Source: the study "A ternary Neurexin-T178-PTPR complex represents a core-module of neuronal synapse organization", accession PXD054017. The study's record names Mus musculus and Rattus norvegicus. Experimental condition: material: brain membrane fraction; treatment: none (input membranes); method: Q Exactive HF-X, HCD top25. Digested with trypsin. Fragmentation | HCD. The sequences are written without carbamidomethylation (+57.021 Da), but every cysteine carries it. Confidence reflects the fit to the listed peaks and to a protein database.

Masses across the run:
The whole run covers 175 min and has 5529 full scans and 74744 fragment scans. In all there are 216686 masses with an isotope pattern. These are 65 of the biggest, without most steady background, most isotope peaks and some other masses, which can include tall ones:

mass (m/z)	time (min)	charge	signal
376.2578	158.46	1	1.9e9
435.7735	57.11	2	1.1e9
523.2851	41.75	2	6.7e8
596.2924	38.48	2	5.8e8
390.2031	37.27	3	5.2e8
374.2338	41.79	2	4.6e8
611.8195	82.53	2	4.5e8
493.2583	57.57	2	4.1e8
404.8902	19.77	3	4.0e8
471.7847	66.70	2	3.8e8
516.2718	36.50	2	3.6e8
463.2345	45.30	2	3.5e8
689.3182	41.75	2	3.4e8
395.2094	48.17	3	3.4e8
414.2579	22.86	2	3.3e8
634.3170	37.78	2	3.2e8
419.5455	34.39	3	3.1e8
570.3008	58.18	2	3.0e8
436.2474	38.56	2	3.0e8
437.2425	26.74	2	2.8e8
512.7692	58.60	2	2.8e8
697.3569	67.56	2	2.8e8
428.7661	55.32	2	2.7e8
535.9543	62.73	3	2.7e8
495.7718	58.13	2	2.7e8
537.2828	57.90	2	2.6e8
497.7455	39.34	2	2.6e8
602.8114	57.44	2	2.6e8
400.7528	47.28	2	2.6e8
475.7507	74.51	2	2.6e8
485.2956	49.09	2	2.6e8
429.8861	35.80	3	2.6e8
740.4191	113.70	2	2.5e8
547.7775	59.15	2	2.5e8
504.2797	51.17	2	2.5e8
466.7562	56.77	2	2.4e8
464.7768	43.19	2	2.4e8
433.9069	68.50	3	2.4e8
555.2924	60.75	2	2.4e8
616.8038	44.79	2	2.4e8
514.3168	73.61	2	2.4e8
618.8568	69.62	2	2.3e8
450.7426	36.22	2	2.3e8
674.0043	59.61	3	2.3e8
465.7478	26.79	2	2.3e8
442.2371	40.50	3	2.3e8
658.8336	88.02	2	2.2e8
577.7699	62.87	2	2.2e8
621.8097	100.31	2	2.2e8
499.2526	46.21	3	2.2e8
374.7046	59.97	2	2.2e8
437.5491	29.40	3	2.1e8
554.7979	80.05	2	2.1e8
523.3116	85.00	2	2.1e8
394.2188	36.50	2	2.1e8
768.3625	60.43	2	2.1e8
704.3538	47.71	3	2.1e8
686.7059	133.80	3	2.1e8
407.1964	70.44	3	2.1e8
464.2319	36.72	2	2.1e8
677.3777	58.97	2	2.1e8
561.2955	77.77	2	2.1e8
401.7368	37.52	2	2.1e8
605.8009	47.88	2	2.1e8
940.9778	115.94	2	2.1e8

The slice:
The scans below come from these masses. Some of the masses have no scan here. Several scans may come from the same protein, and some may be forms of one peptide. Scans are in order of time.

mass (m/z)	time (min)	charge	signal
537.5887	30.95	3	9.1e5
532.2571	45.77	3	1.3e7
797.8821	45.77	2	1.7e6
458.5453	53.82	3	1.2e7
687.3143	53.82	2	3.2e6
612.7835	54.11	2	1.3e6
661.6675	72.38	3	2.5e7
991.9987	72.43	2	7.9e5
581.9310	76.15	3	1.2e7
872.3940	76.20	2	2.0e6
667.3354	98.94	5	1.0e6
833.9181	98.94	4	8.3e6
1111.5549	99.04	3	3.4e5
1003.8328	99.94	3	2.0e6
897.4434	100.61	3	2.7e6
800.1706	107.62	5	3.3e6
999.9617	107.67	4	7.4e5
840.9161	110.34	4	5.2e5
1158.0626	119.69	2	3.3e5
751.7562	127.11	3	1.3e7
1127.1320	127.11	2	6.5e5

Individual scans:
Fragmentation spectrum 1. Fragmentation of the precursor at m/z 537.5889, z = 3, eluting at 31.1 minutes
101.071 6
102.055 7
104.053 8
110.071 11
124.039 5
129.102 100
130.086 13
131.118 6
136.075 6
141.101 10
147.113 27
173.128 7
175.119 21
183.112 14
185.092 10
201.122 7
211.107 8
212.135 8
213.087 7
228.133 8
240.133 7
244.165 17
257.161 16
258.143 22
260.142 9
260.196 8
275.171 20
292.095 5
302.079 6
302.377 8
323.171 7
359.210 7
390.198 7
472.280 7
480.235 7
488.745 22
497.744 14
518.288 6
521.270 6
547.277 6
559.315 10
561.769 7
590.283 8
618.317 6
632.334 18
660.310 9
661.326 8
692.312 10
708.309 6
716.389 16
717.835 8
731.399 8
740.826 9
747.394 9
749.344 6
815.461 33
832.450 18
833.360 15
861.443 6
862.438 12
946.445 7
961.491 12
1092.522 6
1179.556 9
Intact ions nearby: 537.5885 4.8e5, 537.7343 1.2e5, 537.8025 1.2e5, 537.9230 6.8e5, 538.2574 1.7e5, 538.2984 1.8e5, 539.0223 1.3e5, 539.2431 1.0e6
Ranked matches:
- INGM[Oxidation]SMETVNKDQK 0.98
Protein: Neural cell adhesion molecule L1 (L1cam, P11627)
Ion assignments: 147.113 is y(1); 275.171 is y(2); 390.198 is y(3); 518.288 is y(4); 632.334 is y(5); 731.399 is y(6); 832.450 is y(7); 961.491 is y(8); 1092.522 is y(9); 1179.556 is y(10); 590.283 is y(10)(2+); 692.312 is y(12)(2+); 749.344 is y(13)(2+); 228.133 is b(2); 129.102 is y(1)-H2O; 130.086 is y(1)-NH3; 258.143 is y(2)-NH3; 660.310 is y(12)-CH4SO(2+); 740.826 is y(13)-NH3(2+); 211.107 is b(2)-NH3; 257.161 is a(3); 292.095 is internal GM[Oxidation]S; 101.071 is imm(Q); 102.055 is imm(E); 104.053 is imm(M)

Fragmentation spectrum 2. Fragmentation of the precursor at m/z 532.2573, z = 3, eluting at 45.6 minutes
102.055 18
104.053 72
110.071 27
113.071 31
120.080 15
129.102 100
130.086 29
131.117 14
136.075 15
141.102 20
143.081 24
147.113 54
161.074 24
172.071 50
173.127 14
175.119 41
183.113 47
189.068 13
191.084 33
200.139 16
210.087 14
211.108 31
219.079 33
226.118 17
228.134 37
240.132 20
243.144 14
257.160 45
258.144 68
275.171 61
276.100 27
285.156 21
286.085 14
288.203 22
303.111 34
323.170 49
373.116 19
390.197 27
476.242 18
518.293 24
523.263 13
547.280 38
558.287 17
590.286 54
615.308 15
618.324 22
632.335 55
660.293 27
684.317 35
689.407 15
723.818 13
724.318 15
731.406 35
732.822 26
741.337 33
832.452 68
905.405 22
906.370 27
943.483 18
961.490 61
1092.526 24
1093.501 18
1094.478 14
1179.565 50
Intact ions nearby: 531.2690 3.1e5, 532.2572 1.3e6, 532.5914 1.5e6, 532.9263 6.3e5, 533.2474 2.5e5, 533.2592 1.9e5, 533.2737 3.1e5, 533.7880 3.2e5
Compared with scan 1, this peptide measures about 15.99 Da lighter. Shared peaks include that scan's y(4), y(5), y(6), y(7), y(8), y(9), y(10) and y(10)(2+). Moved by the same mass, divided by the ion's charge: scan 1's y(12)(2+) to 684.317, y(13)(2+) to 741.337.
Ranked matches:
- INGMSMETVNKDQK 0.99
Protein: Neural cell adhesion molecule L1 (L1cam, P11627)
Ion assignments: 147.113 is y(1); 275.171 is y(2); 390.197 is y(3); 518.293 is y(4); 632.335 is y(5); 731.406 is y(6); 832.452 is y(7); 961.490 is y(8); 1092.526 is y(9); 1179.565 is y(10); 590.286 is y(10)(2+); 684.317 is y(12)(2+); 741.337 is y(13)(2+); 228.134 is b(2); 285.156 is b(3); 129.102 is y(1)-H2O; 130.086 is y(1)-NH3; 258.144 is y(2)-NH3; 615.308 is y(5)-NH3; 943.483 is y(8)-H2O; 732.822 is y(13)-NH3(2+); 211.108 is b(2)-NH3; 200.139 is a(2); 257.160 is a(3); 161.074 is internal GM-CO; 172.071 is internal NG; 189.068 is internal GM; 191.084 is internal MS-CO; 219.079 is internal MS; 243.144 is internal NK; 276.100 is internal GMS; 303.111 is internal NGM; 102.055 is imm(E); 104.053 is imm(M)

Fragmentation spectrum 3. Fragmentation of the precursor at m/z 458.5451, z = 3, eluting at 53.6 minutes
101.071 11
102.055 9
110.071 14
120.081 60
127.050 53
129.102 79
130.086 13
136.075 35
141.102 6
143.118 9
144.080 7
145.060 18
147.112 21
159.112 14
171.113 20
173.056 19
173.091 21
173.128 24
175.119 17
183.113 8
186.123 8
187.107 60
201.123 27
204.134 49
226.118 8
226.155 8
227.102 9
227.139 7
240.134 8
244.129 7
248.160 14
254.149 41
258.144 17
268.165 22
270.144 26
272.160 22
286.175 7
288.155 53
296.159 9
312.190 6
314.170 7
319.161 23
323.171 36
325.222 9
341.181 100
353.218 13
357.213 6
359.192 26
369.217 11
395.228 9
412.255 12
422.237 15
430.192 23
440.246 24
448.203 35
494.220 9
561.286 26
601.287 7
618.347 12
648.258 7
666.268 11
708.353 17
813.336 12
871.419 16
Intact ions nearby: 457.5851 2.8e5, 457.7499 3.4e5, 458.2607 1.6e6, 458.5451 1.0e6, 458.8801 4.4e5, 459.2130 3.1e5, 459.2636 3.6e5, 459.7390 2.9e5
Ranked matches:
- GDSDKYFIEDGK 0.99
Protein: Neural cell adhesion molecule L1 (L1cam, P11627)
Ion assignments: 147.112 is y(1); 204.134 is y(2); 319.161 is y(3); 448.203 is y(4); 561.286 is y(5); 708.353 is y(6); 871.419 is y(7); 601.287 is y(10)(2+); 173.056 is b(2); 666.268 is b(6); 813.336 is b(7); 129.102 is y(1)-H2O; 130.086 is y(1)-NH3; 186.123 is y(2)-H2O; 187.107 is y(2)-NH3; 430.192 is y(4)-H2O; 648.258 is b(6)-H2O; 145.060 is a(2); 494.220 is internal SDKY; 102.055 is imm(E); 120.081 is imm(F); 136.075 is imm(Y)

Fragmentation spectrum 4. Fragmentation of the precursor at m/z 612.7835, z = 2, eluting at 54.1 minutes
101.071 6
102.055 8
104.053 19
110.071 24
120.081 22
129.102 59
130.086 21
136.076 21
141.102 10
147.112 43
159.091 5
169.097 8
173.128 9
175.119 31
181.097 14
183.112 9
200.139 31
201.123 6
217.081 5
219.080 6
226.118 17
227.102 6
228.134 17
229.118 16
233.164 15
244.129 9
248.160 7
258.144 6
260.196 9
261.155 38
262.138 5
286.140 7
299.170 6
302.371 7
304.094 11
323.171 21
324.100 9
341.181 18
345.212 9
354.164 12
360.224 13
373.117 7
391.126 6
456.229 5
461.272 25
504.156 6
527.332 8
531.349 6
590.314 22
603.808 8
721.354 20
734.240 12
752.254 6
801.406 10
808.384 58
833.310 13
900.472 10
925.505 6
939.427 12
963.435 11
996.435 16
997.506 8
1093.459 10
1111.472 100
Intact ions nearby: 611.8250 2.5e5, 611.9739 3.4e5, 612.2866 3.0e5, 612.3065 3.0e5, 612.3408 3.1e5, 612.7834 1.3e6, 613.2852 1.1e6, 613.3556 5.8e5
Ranked matches:
- IN[Deamidated]GMSMETVNK 0.99
Protein: Neural cell adhesion molecule L1 (L1cam, P11627)
Ion assignments: 147.112 is y(1); 261.155 is y(2); 360.224 is y(3); 461.272 is y(4); 590.314 is y(5); 721.354 is y(6); 808.384 is y(7); 939.427 is y(8); 1111.472 is y(10); 229.118 is b(2); 286.140 is b(3); 129.102 is y(1)-H2O; 130.086 is y(1)-NH3; 244.129 is y(2)-NH3; 1093.459 is y(10)-H2O; 201.123 is a(2); 258.144 is a(3); 219.080 is internal MS; 304.094 is internal N[Deamidated]GM; 391.126 is internal N[Deamidated]GMS; 102.055 is imm(E); 104.053 is imm(M)

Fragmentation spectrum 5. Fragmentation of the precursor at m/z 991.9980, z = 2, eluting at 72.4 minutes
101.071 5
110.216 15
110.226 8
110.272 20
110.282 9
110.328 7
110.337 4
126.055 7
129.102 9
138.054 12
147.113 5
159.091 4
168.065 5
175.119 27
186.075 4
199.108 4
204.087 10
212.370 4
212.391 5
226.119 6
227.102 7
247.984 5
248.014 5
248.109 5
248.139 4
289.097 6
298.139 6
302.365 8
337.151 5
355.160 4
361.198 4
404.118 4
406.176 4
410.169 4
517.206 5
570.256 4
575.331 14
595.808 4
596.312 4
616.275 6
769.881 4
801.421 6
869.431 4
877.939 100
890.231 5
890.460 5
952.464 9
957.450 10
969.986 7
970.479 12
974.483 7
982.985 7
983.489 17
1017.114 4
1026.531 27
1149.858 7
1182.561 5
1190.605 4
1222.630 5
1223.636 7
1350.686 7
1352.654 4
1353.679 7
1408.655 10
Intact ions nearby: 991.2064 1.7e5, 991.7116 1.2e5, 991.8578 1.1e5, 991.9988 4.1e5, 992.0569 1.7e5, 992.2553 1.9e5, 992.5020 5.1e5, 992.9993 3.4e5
Ranked matches:
- LDCQVQGRPQPEITWR 0.99
Protein: Neural cell adhesion molecule L1 (L1cam, P11627)
Ion assignments: 175.119 is y(1); 361.198 is y(2); 575.331 is y(4); 801.421 is y(6); 1026.531 is y(8); 877.939 is y(14)(2+); 517.206 is b(4); 616.275 is b(5); 957.450 is b(8); 1182.561 is b(10); 1408.655 is b(12); 1222.630 is y(10)-NH3; 1350.686 is y(11)-NH3; 869.431 is y(14)-NH3(2+); 982.985 is p-H2O(2+); 983.489 is p-NH3(2+); 199.108 is internal PE-CO; 226.119 is internal PQ; 227.102 is internal PE; 289.097 is internal CQ; 337.151 is internal QPE-H2O; 355.160 is internal QPE; 404.118 is internal DCQ; 101.071 is imm(Q); 159.091 is imm(W); 1223.636 is y(10)-NH3 iso1

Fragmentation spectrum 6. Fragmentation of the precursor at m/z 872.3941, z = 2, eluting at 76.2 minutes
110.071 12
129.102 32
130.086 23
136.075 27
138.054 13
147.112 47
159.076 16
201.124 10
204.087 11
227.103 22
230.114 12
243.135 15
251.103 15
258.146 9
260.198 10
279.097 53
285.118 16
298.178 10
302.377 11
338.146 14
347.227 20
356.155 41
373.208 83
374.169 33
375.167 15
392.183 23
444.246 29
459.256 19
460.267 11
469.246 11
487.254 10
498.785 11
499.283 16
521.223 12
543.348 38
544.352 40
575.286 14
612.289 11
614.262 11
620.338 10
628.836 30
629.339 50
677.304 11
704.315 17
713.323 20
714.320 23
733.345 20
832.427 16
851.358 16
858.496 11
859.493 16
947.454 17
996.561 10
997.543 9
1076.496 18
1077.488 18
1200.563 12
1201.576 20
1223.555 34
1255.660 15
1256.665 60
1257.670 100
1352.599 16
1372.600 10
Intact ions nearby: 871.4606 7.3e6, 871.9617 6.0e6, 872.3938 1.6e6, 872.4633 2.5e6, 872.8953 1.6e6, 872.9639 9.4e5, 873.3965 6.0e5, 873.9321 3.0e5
Ranked matches:
- YDIEFEDKEMAPEK 0.99
Protein: Neural cell adhesion molecule L1 (L1cam, P11627)
Ion assignments: 147.112 is y(1); 373.208 is y(3); 444.246 is y(4); 575.286 is y(5); 704.315 is y(6); 832.427 is y(7); 947.454 is y(8); 1076.496 is y(9); 1223.555 is y(10); 612.289 is y(10)(2+); 1352.599 is y(11); 733.345 is y(12)(2+); 279.097 is b(2); 392.183 is b(3); 521.223 is b(4); 129.102 is y(1)-H2O; 130.086 is y(1)-NH3; 258.146 is y(2)-H2O; 374.169 is b(3)-H2O; 251.103 is a(2); 136.075 is imm(Y); 375.167 is b(3)-H2O iso1; 1077.488 is y(9) iso1
Likely also present: SAASGIPYHSEVPVSLK (2+), giving 159.076 is b(2); 230.114 is b(3); 260.198 is y(2); 347.227 is y(3); 487.254 is b(6); 543.348 is y(5); 858.496 is y(8); 1255.660 is y(11)

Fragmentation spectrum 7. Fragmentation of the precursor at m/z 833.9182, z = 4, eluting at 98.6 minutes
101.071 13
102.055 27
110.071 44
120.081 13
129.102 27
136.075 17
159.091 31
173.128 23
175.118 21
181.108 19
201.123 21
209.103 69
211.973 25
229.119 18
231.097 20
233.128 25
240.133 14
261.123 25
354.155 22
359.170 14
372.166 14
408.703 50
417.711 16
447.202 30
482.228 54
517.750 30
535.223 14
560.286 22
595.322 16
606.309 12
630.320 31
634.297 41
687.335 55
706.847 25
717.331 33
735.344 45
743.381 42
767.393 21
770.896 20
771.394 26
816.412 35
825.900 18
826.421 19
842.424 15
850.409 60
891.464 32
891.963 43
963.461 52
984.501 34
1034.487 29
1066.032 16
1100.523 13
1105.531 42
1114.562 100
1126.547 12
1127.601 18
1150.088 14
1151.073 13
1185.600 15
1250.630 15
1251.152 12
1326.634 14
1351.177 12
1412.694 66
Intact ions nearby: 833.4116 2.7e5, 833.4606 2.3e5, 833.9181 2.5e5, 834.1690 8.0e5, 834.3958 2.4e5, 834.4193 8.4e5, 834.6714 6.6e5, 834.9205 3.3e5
Ranked matches:
- HAYYVTVEAAPYWLQKPQSHLYGPGETAR 0.99
Protein: Neural cell adhesion molecule L1 (L1cam, P11627)
Ion assignments: 175.118 is y(1); 630.320 is y(6); 687.335 is y(7); 850.409 is y(8); 1100.523 is y(10); 1412.694 is y(13); 706.847 is y(13)(2+); 770.896 is y(14)(2+); 891.464 is y(16)(2+); 984.501 is y(17)(2+); 1066.032 is y(18)(2+); 1114.562 is y(19)(2+); 743.381 is y(19)(3+); 1150.088 is y(20)(2+); 209.103 is b(2); 372.166 is b(3); 535.223 is b(4); 634.297 is b(5); 735.344 is b(6); 417.711 is b(7)(2+); 963.461 is b(8); 482.228 is b(8)(2+); 1034.487 is b(9); 517.750 is b(9)(2+); 1105.531 is b(10); 1185.600 is b(20)(2+); 826.421 is y(15)-NH3(2+); 354.155 is b(3)-H2O; 717.331 is b(6)-H2O; 359.170 is b(6)-H2O(2+); 816.412 is b(7)-H2O; 408.703 is b(7)-H2O(2+); 181.108 is a(2); 606.309 is a(5); 173.128 is internal VT-CO; 201.123 is internal VT; 229.119 is internal VE; 231.097 is internal ET; 233.128 is internal PY-CO; 240.133 is internal AAP; 261.123 is internal PY; 447.202 is internal PYW; 560.286 is internal PYWL; 101.071 is imm(Q); 102.055 is imm(E); 110.071 is imm(H); 136.075 is imm(Y); 159.091 is imm(W); 771.394 is y(14)(2+) iso1; 891.963 is y(16)(2+) iso1

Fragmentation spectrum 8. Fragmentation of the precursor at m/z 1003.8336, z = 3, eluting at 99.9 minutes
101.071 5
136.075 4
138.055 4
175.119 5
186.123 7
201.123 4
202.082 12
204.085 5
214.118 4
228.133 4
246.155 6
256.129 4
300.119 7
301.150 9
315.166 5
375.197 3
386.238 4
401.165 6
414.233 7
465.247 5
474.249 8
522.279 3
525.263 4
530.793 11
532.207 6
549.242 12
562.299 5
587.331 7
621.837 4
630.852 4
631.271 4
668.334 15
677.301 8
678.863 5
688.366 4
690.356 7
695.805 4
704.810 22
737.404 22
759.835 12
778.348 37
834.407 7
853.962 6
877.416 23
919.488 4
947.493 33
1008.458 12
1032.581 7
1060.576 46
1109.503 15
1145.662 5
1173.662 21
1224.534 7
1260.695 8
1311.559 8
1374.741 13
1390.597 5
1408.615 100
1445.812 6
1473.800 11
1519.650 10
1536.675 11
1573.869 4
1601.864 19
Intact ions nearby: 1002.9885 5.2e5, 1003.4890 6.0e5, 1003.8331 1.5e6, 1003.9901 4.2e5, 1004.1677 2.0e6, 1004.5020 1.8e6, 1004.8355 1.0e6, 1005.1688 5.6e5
Ranked matches:
- YRIEQGSLILSNVQPTDTMVTQCEAR 0.99
Protein: Neural cell adhesion molecule L1 (L1cam, P11627)
Ion assignments: 175.119 is y(1); 246.155 is y(2); 375.197 is y(3); 1311.559 is y(11); 1408.615 is y(12); 704.810 is y(12)(2+); 1536.675 is y(13); 562.299 is b(4); 690.356 is b(5); 834.407 is b(7); 947.493 is b(8); 474.249 is b(8)(2+); 1060.576 is b(9); 530.793 is b(9)(2+); 1173.662 is b(10); 587.331 is b(10)(2+); 1260.695 is b(11); 630.852 is b(11)(2+); 1374.741 is b(12); 1473.800 is b(13); 737.404 is b(13)(2+); 1601.864 is b(14); 1390.597 is y(12)-H2O; 695.805 is y(12)-H2O(2+); 1519.650 is y(13)-NH3; 759.835 is y(13)-H2O(2+); 465.247 is b(8)-H2O(2+); 522.279 is b(9)-NH3(2+); 621.837 is b(11)-H2O(2+); 678.863 is b(12)-H2O(2+); 919.488 is a(8); 1032.581 is a(9); 1145.662 is a(10); 1445.812 is a(13); 1573.869 is a(14); 186.123 is internal NV-CO; 201.123 is internal SL; 202.082 is internal SN; 214.118 is internal NV; 228.133 is internal VQ; 301.150 is internal SNV; 315.166 is internal LSN; 414.233 is internal LSNV; 101.071 is imm(Q); 136.075 is imm(Y)

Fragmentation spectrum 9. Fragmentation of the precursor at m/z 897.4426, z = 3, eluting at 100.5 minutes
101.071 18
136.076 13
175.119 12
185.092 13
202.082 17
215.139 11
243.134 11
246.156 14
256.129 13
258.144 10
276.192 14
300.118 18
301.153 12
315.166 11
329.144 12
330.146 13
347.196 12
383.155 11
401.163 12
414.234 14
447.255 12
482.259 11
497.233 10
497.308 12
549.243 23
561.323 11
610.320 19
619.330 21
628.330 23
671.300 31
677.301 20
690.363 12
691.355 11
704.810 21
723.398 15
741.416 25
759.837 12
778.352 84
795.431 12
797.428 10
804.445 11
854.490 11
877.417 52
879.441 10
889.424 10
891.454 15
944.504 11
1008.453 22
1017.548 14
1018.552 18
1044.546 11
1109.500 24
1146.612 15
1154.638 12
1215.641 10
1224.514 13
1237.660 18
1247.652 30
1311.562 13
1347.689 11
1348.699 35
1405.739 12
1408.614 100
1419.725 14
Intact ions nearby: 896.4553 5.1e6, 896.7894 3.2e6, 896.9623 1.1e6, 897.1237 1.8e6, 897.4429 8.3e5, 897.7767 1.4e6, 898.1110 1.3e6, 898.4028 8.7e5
Against scan 8, the neutral mass is about 319.17 Da lighter. Recurring here: scan 8's y(1), y(2), y(11), y(12) and y(12)(2+). Shifted by that mass: scan 8's b(4) to 243.134 (b(2) here), b(8) to 628.330 (b(6) here), b(9) to 741.416 (b(7) here), b(10) to 854.490 (b(8) here), b(13) to 1154.638 (b(11) here).
Ranked matches:
- IEQGSLILSNVQPTDTMVTQCEAR 0.90
Protein: Neural cell adhesion molecule L1 (L1cam, P11627)
Ion assignments: 175.119 is y(1); 246.156 is y(2); 1311.562 is y(11); 1408.614 is y(12); 704.810 is y(12)(2+); 243.134 is b(2); 628.330 is b(6); 741.416 is b(7); 854.490 is b(8); 1154.638 is b(11); 759.837 is y(13)-H2O(2+); 497.233 is b(5)-H2O; 610.320 is b(6)-H2O; 723.398 is b(7)-H2O; 215.139 is a(2); 258.144 is internal GSL; 301.153 is internal SNV; 315.166 is internal LSN; 414.234 is internal LSNV; 101.071 is imm(Q)
Likely also present: VSSTATTQDVIETLAEK (2+), giving 347.196 is y(3); 561.323 is y(5); 690.363 is y(6); 1017.548 is y(9); 1347.689 is y(12)

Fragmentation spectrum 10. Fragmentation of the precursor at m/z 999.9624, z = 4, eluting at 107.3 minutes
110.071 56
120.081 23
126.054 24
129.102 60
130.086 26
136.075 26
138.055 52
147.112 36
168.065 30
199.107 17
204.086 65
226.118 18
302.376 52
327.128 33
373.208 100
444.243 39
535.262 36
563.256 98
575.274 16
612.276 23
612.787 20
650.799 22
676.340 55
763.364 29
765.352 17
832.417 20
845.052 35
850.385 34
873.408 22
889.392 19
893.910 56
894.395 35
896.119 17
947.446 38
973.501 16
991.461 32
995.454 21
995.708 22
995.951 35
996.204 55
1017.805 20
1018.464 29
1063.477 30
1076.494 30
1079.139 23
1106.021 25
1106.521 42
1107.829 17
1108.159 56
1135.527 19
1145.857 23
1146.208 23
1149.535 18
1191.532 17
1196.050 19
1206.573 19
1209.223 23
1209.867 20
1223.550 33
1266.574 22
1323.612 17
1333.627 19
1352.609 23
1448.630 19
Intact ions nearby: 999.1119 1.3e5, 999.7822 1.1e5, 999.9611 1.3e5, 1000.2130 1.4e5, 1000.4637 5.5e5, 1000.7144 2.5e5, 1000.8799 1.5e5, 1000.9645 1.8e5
Against scan 6, the neutral mass is about 2253.05 Da heavier. Recurring here: scan 6's y(4), y(5), y(7), y(8), y(9), y(10), y(10)(2+) and y(11).
Ranked matches:
- [Gln->pyro-Glu]-QSQVHLSWSPAEDHNSPIEKYDIEFEDKEMAPEK 0.99
Protein: Neural cell adhesion molecule L1 (L1cam, P11627)
Ion assignments: 147.112 is y(1); 373.208 is y(3); 444.243 is y(4); 575.274 is y(5); 832.417 is y(7); 947.446 is y(8); 1076.494 is y(9); 1223.550 is y(10); 612.276 is y(10)(2+); 1352.609 is y(11); 1106.021 is y(18)(2+); 1149.535 is y(19)(2+); 1206.573 is y(20)(2+); 1107.829 is y(28)(3+); 327.128 is b(3); 563.256 is b(5); 676.340 is b(6); 763.364 is b(7); 1333.627 is b(12); 1448.630 is b(13); 850.385 is b(15)(2+); 893.910 is b(16)(2+); 1063.477 is b(19)(2+); 1266.574 is b(22)(2+); 129.102 is y(1)-H2O; 130.086 is y(1)-NH3; 1323.612 is y(22)-H2O(2+); 1018.464 is b(9)-H2O; 535.262 is a(5); 995.454 is p-H2O(4+); 995.708 is p-NH3(4+); 110.071 is imm(H); 120.081 is imm(F); 136.075 is imm(Y); 612.787 is y(10)(2+) iso1; 995.951 is p-NH3(4+) iso1; 996.204 is p-NH3(4+) iso2; 1106.521 is y(18)(2+) iso1; 1108.159 is y(28)(3+) iso1

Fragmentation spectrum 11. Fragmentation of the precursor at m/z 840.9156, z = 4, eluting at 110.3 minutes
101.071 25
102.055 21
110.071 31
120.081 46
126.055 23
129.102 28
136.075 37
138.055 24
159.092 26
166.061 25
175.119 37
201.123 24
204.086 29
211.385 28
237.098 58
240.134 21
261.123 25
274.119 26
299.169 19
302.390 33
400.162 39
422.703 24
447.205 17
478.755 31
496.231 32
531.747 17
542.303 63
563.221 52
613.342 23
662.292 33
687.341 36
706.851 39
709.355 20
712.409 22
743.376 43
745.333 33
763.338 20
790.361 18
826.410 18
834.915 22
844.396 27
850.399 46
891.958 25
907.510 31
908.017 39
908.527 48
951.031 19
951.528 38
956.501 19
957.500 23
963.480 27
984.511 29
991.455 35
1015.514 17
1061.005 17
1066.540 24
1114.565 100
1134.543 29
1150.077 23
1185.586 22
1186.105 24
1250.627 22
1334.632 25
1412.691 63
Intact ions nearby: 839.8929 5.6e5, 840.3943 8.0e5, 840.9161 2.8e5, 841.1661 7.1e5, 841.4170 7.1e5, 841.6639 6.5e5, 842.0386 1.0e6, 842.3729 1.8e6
Compared with scan 7, the neutral mass is about 27.99 Da heavier. Shared peaks include scan 7's y(7), y(8), y(13), y(13)(2+), y(17)(2+), y(19)(2+), y(19)(3+) and y(20)(2+). Shifted by that mass: that scan's b(2) to 237.098, b(3) to 400.162, b(4) to 563.221, b(5) to 662.292, b(6) to 763.338.
Ranked matches:
- [Formyl]-HAYYVTVEAAPYWLQKPQSHLYGPGETAR 0.80
- something unlisted 0.20
Protein: Neural cell adhesion molecule L1 (L1cam, P11627), if the peptide is right
Ion assignments: 175.119 is y(1); 687.341 is y(7); 850.399 is y(8); 963.480 is y(9); 1412.691 is y(13); 706.851 is y(13)(2+); 834.915 is y(15)(2+); 984.511 is y(17)(2+); 1114.565 is y(19)(2+); 743.376 is y(19)(3+); 1150.077 is y(20)(2+); 1185.586 is y(21)(2+); 166.061 is b(1); 237.098 is b(2); 400.162 is b(3); 563.221 is b(4); 662.292 is b(5); 763.338 is b(6); 991.455 is b(8); 496.231 is b(8)(2+); 531.747 is b(9)(2+); 790.361 is b(13)(2+); 826.410 is y(15)-NH3(2+); 745.333 is b(6)-H2O; 844.396 is b(7)-H2O; 422.703 is b(7)-H2O(2+); 201.123 is internal VT; 240.134 is internal AAP; 261.123 is internal PY; 447.205 is internal PYW; 101.071 is imm(Q); 102.055 is imm(E); 110.071 is imm(H); 136.075 is imm(Y); 159.092 is imm(W); 1186.105 is y(21)(2+) iso1

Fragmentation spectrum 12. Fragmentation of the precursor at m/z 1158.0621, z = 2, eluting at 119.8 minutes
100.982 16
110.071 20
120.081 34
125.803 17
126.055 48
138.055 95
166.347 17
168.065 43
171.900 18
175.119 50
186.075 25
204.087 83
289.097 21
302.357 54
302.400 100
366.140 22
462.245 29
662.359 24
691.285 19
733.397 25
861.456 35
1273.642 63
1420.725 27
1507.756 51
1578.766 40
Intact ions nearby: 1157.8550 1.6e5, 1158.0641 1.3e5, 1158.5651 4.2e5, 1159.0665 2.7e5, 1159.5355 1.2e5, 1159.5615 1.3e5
Ranked matches:
- VTFTCQASFDPSLQASITWR 0.90
Protein: Neural cell adhesion molecule L1 (L1cam, P11627)
Ion assignments: 175.119 is y(1); 462.245 is y(3); 662.359 is y(5); 733.397 is y(6); 861.456 is y(7); 1273.642 is y(11); 1420.725 is y(12); 1507.756 is y(13); 1578.766 is y(14); 120.081 is imm(F)

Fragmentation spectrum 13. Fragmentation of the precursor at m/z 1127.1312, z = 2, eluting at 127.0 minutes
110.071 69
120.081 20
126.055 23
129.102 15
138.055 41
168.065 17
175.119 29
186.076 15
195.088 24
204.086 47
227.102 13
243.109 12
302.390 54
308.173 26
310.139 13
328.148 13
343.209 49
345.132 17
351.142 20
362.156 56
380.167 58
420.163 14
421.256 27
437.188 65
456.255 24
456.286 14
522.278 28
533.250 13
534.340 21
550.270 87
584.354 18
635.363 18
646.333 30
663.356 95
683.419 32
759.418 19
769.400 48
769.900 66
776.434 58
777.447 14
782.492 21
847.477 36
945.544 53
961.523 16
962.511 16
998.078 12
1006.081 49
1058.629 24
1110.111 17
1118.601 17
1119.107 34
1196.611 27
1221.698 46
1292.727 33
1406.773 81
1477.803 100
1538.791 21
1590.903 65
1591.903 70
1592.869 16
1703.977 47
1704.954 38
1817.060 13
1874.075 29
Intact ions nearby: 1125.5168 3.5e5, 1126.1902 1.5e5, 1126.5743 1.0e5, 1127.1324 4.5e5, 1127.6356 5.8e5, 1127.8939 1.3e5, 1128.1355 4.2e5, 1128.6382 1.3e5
Ranked matches:
- NQHGLLLANAYIYVVQLPAR 0.99
Protein: Neural cell adhesion molecule L1 (L1cam, P11627)
Ion assignments: 175.119 is y(1); 343.209 is y(3); 456.286 is y(4); 584.354 is y(5); 683.419 is y(6); 782.492 is y(7); 945.544 is y(8); 1058.629 is y(9); 1221.698 is y(10); 1292.727 is y(11); 1406.773 is y(12); 1477.803 is y(13); 1590.903 is y(14); 1703.977 is y(15); 1817.060 is y(16); 1874.075 is y(17); 1006.081 is y(18)(2+); 243.109 is b(2); 380.167 is b(3); 437.188 is b(4); 550.270 is b(5); 663.356 is b(6); 776.434 is b(7); 847.477 is b(8); 961.523 is b(9); 362.156 is b(3)-H2O; 420.163 is b(4)-NH3; 533.250 is b(5)-NH3; 646.333 is b(6)-NH3; 759.418 is b(7)-NH3; 522.278 is a(5); 635.363 is a(6); 1118.601 is p-NH3(2+); 195.088 is internal HG; 308.173 is internal HGL; 421.256 is internal HGLL; 110.071 is imm(H); 777.447 is b(7) iso1; 962.511 is b(9) iso1; 1119.107 is p-NH3(2+) iso1; 1591.903 is y(14) iso1; 1704.954 is y(15) iso1

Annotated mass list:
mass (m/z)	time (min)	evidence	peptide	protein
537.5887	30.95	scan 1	INGM[Oxidation]SMETVNKDQK	L1cam
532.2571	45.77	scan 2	INGMSMETVNKDQK	L1cam
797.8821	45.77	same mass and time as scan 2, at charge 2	INGMSMETVNKDQK	L1cam
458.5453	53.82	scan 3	GDSDKYFIEDGK	L1cam
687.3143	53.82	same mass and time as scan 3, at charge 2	GDSDKYFIEDGK	L1cam
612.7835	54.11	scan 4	IN[Deamidated]GMSMETVNK	L1cam
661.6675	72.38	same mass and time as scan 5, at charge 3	LDCQVQGRPQPEITWR	L1cam
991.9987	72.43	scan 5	LDCQVQGRPQPEITWR	L1cam
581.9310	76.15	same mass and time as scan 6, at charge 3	YDIEFEDKEMAPEK	L1cam
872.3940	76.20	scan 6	YDIEFEDKEMAPEK	L1cam
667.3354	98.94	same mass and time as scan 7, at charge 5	HAYYVTVEAAPYWLQKPQSHLYGPGETAR	L1cam
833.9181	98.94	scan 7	HAYYVTVEAAPYWLQKPQSHLYGPGETAR	L1cam
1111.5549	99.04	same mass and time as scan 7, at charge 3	HAYYVTVEAAPYWLQKPQSHLYGPGETAR	L1cam
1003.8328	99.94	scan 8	YRIEQGSLILSNVQPTDTMVTQCEAR	L1cam
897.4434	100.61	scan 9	IEQGSLILSNVQPTDTMVTQCEAR	L1cam
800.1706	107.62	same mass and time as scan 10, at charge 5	[Gln->pyro-Glu]-QSQVHLSWSPAEDHNSPIEKYDIEFEDKEMAPEK	L1cam
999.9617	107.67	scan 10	[Gln->pyro-Glu]-QSQVHLSWSPAEDHNSPIEKYDIEFEDKEMAPEK	L1cam
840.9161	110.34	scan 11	[Formyl]-HAYYVTVEAAPYWLQKPQSHLYGPGETAR (uncertain)	L1cam, if the peptide is right
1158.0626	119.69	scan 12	VTFTCQASFDPSLQASITWR	L1cam
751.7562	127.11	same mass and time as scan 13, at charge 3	NQHGLLLANAYIYVVQLPAR	L1cam
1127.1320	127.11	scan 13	NQHGLLLANAYIYVVQLPAR	L1cam

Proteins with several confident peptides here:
- Scans 1, 2, 3, 4, 5, 6, 7, 8, 9, 10, 12 and 13: 11 peptides of Neural cell adhesion molecule L1 (L1cam, P11627). These scans cover residues 322-426, 534-553, 563-574 and 627-660 of its 1260 residues. Scan 11 may belong here too.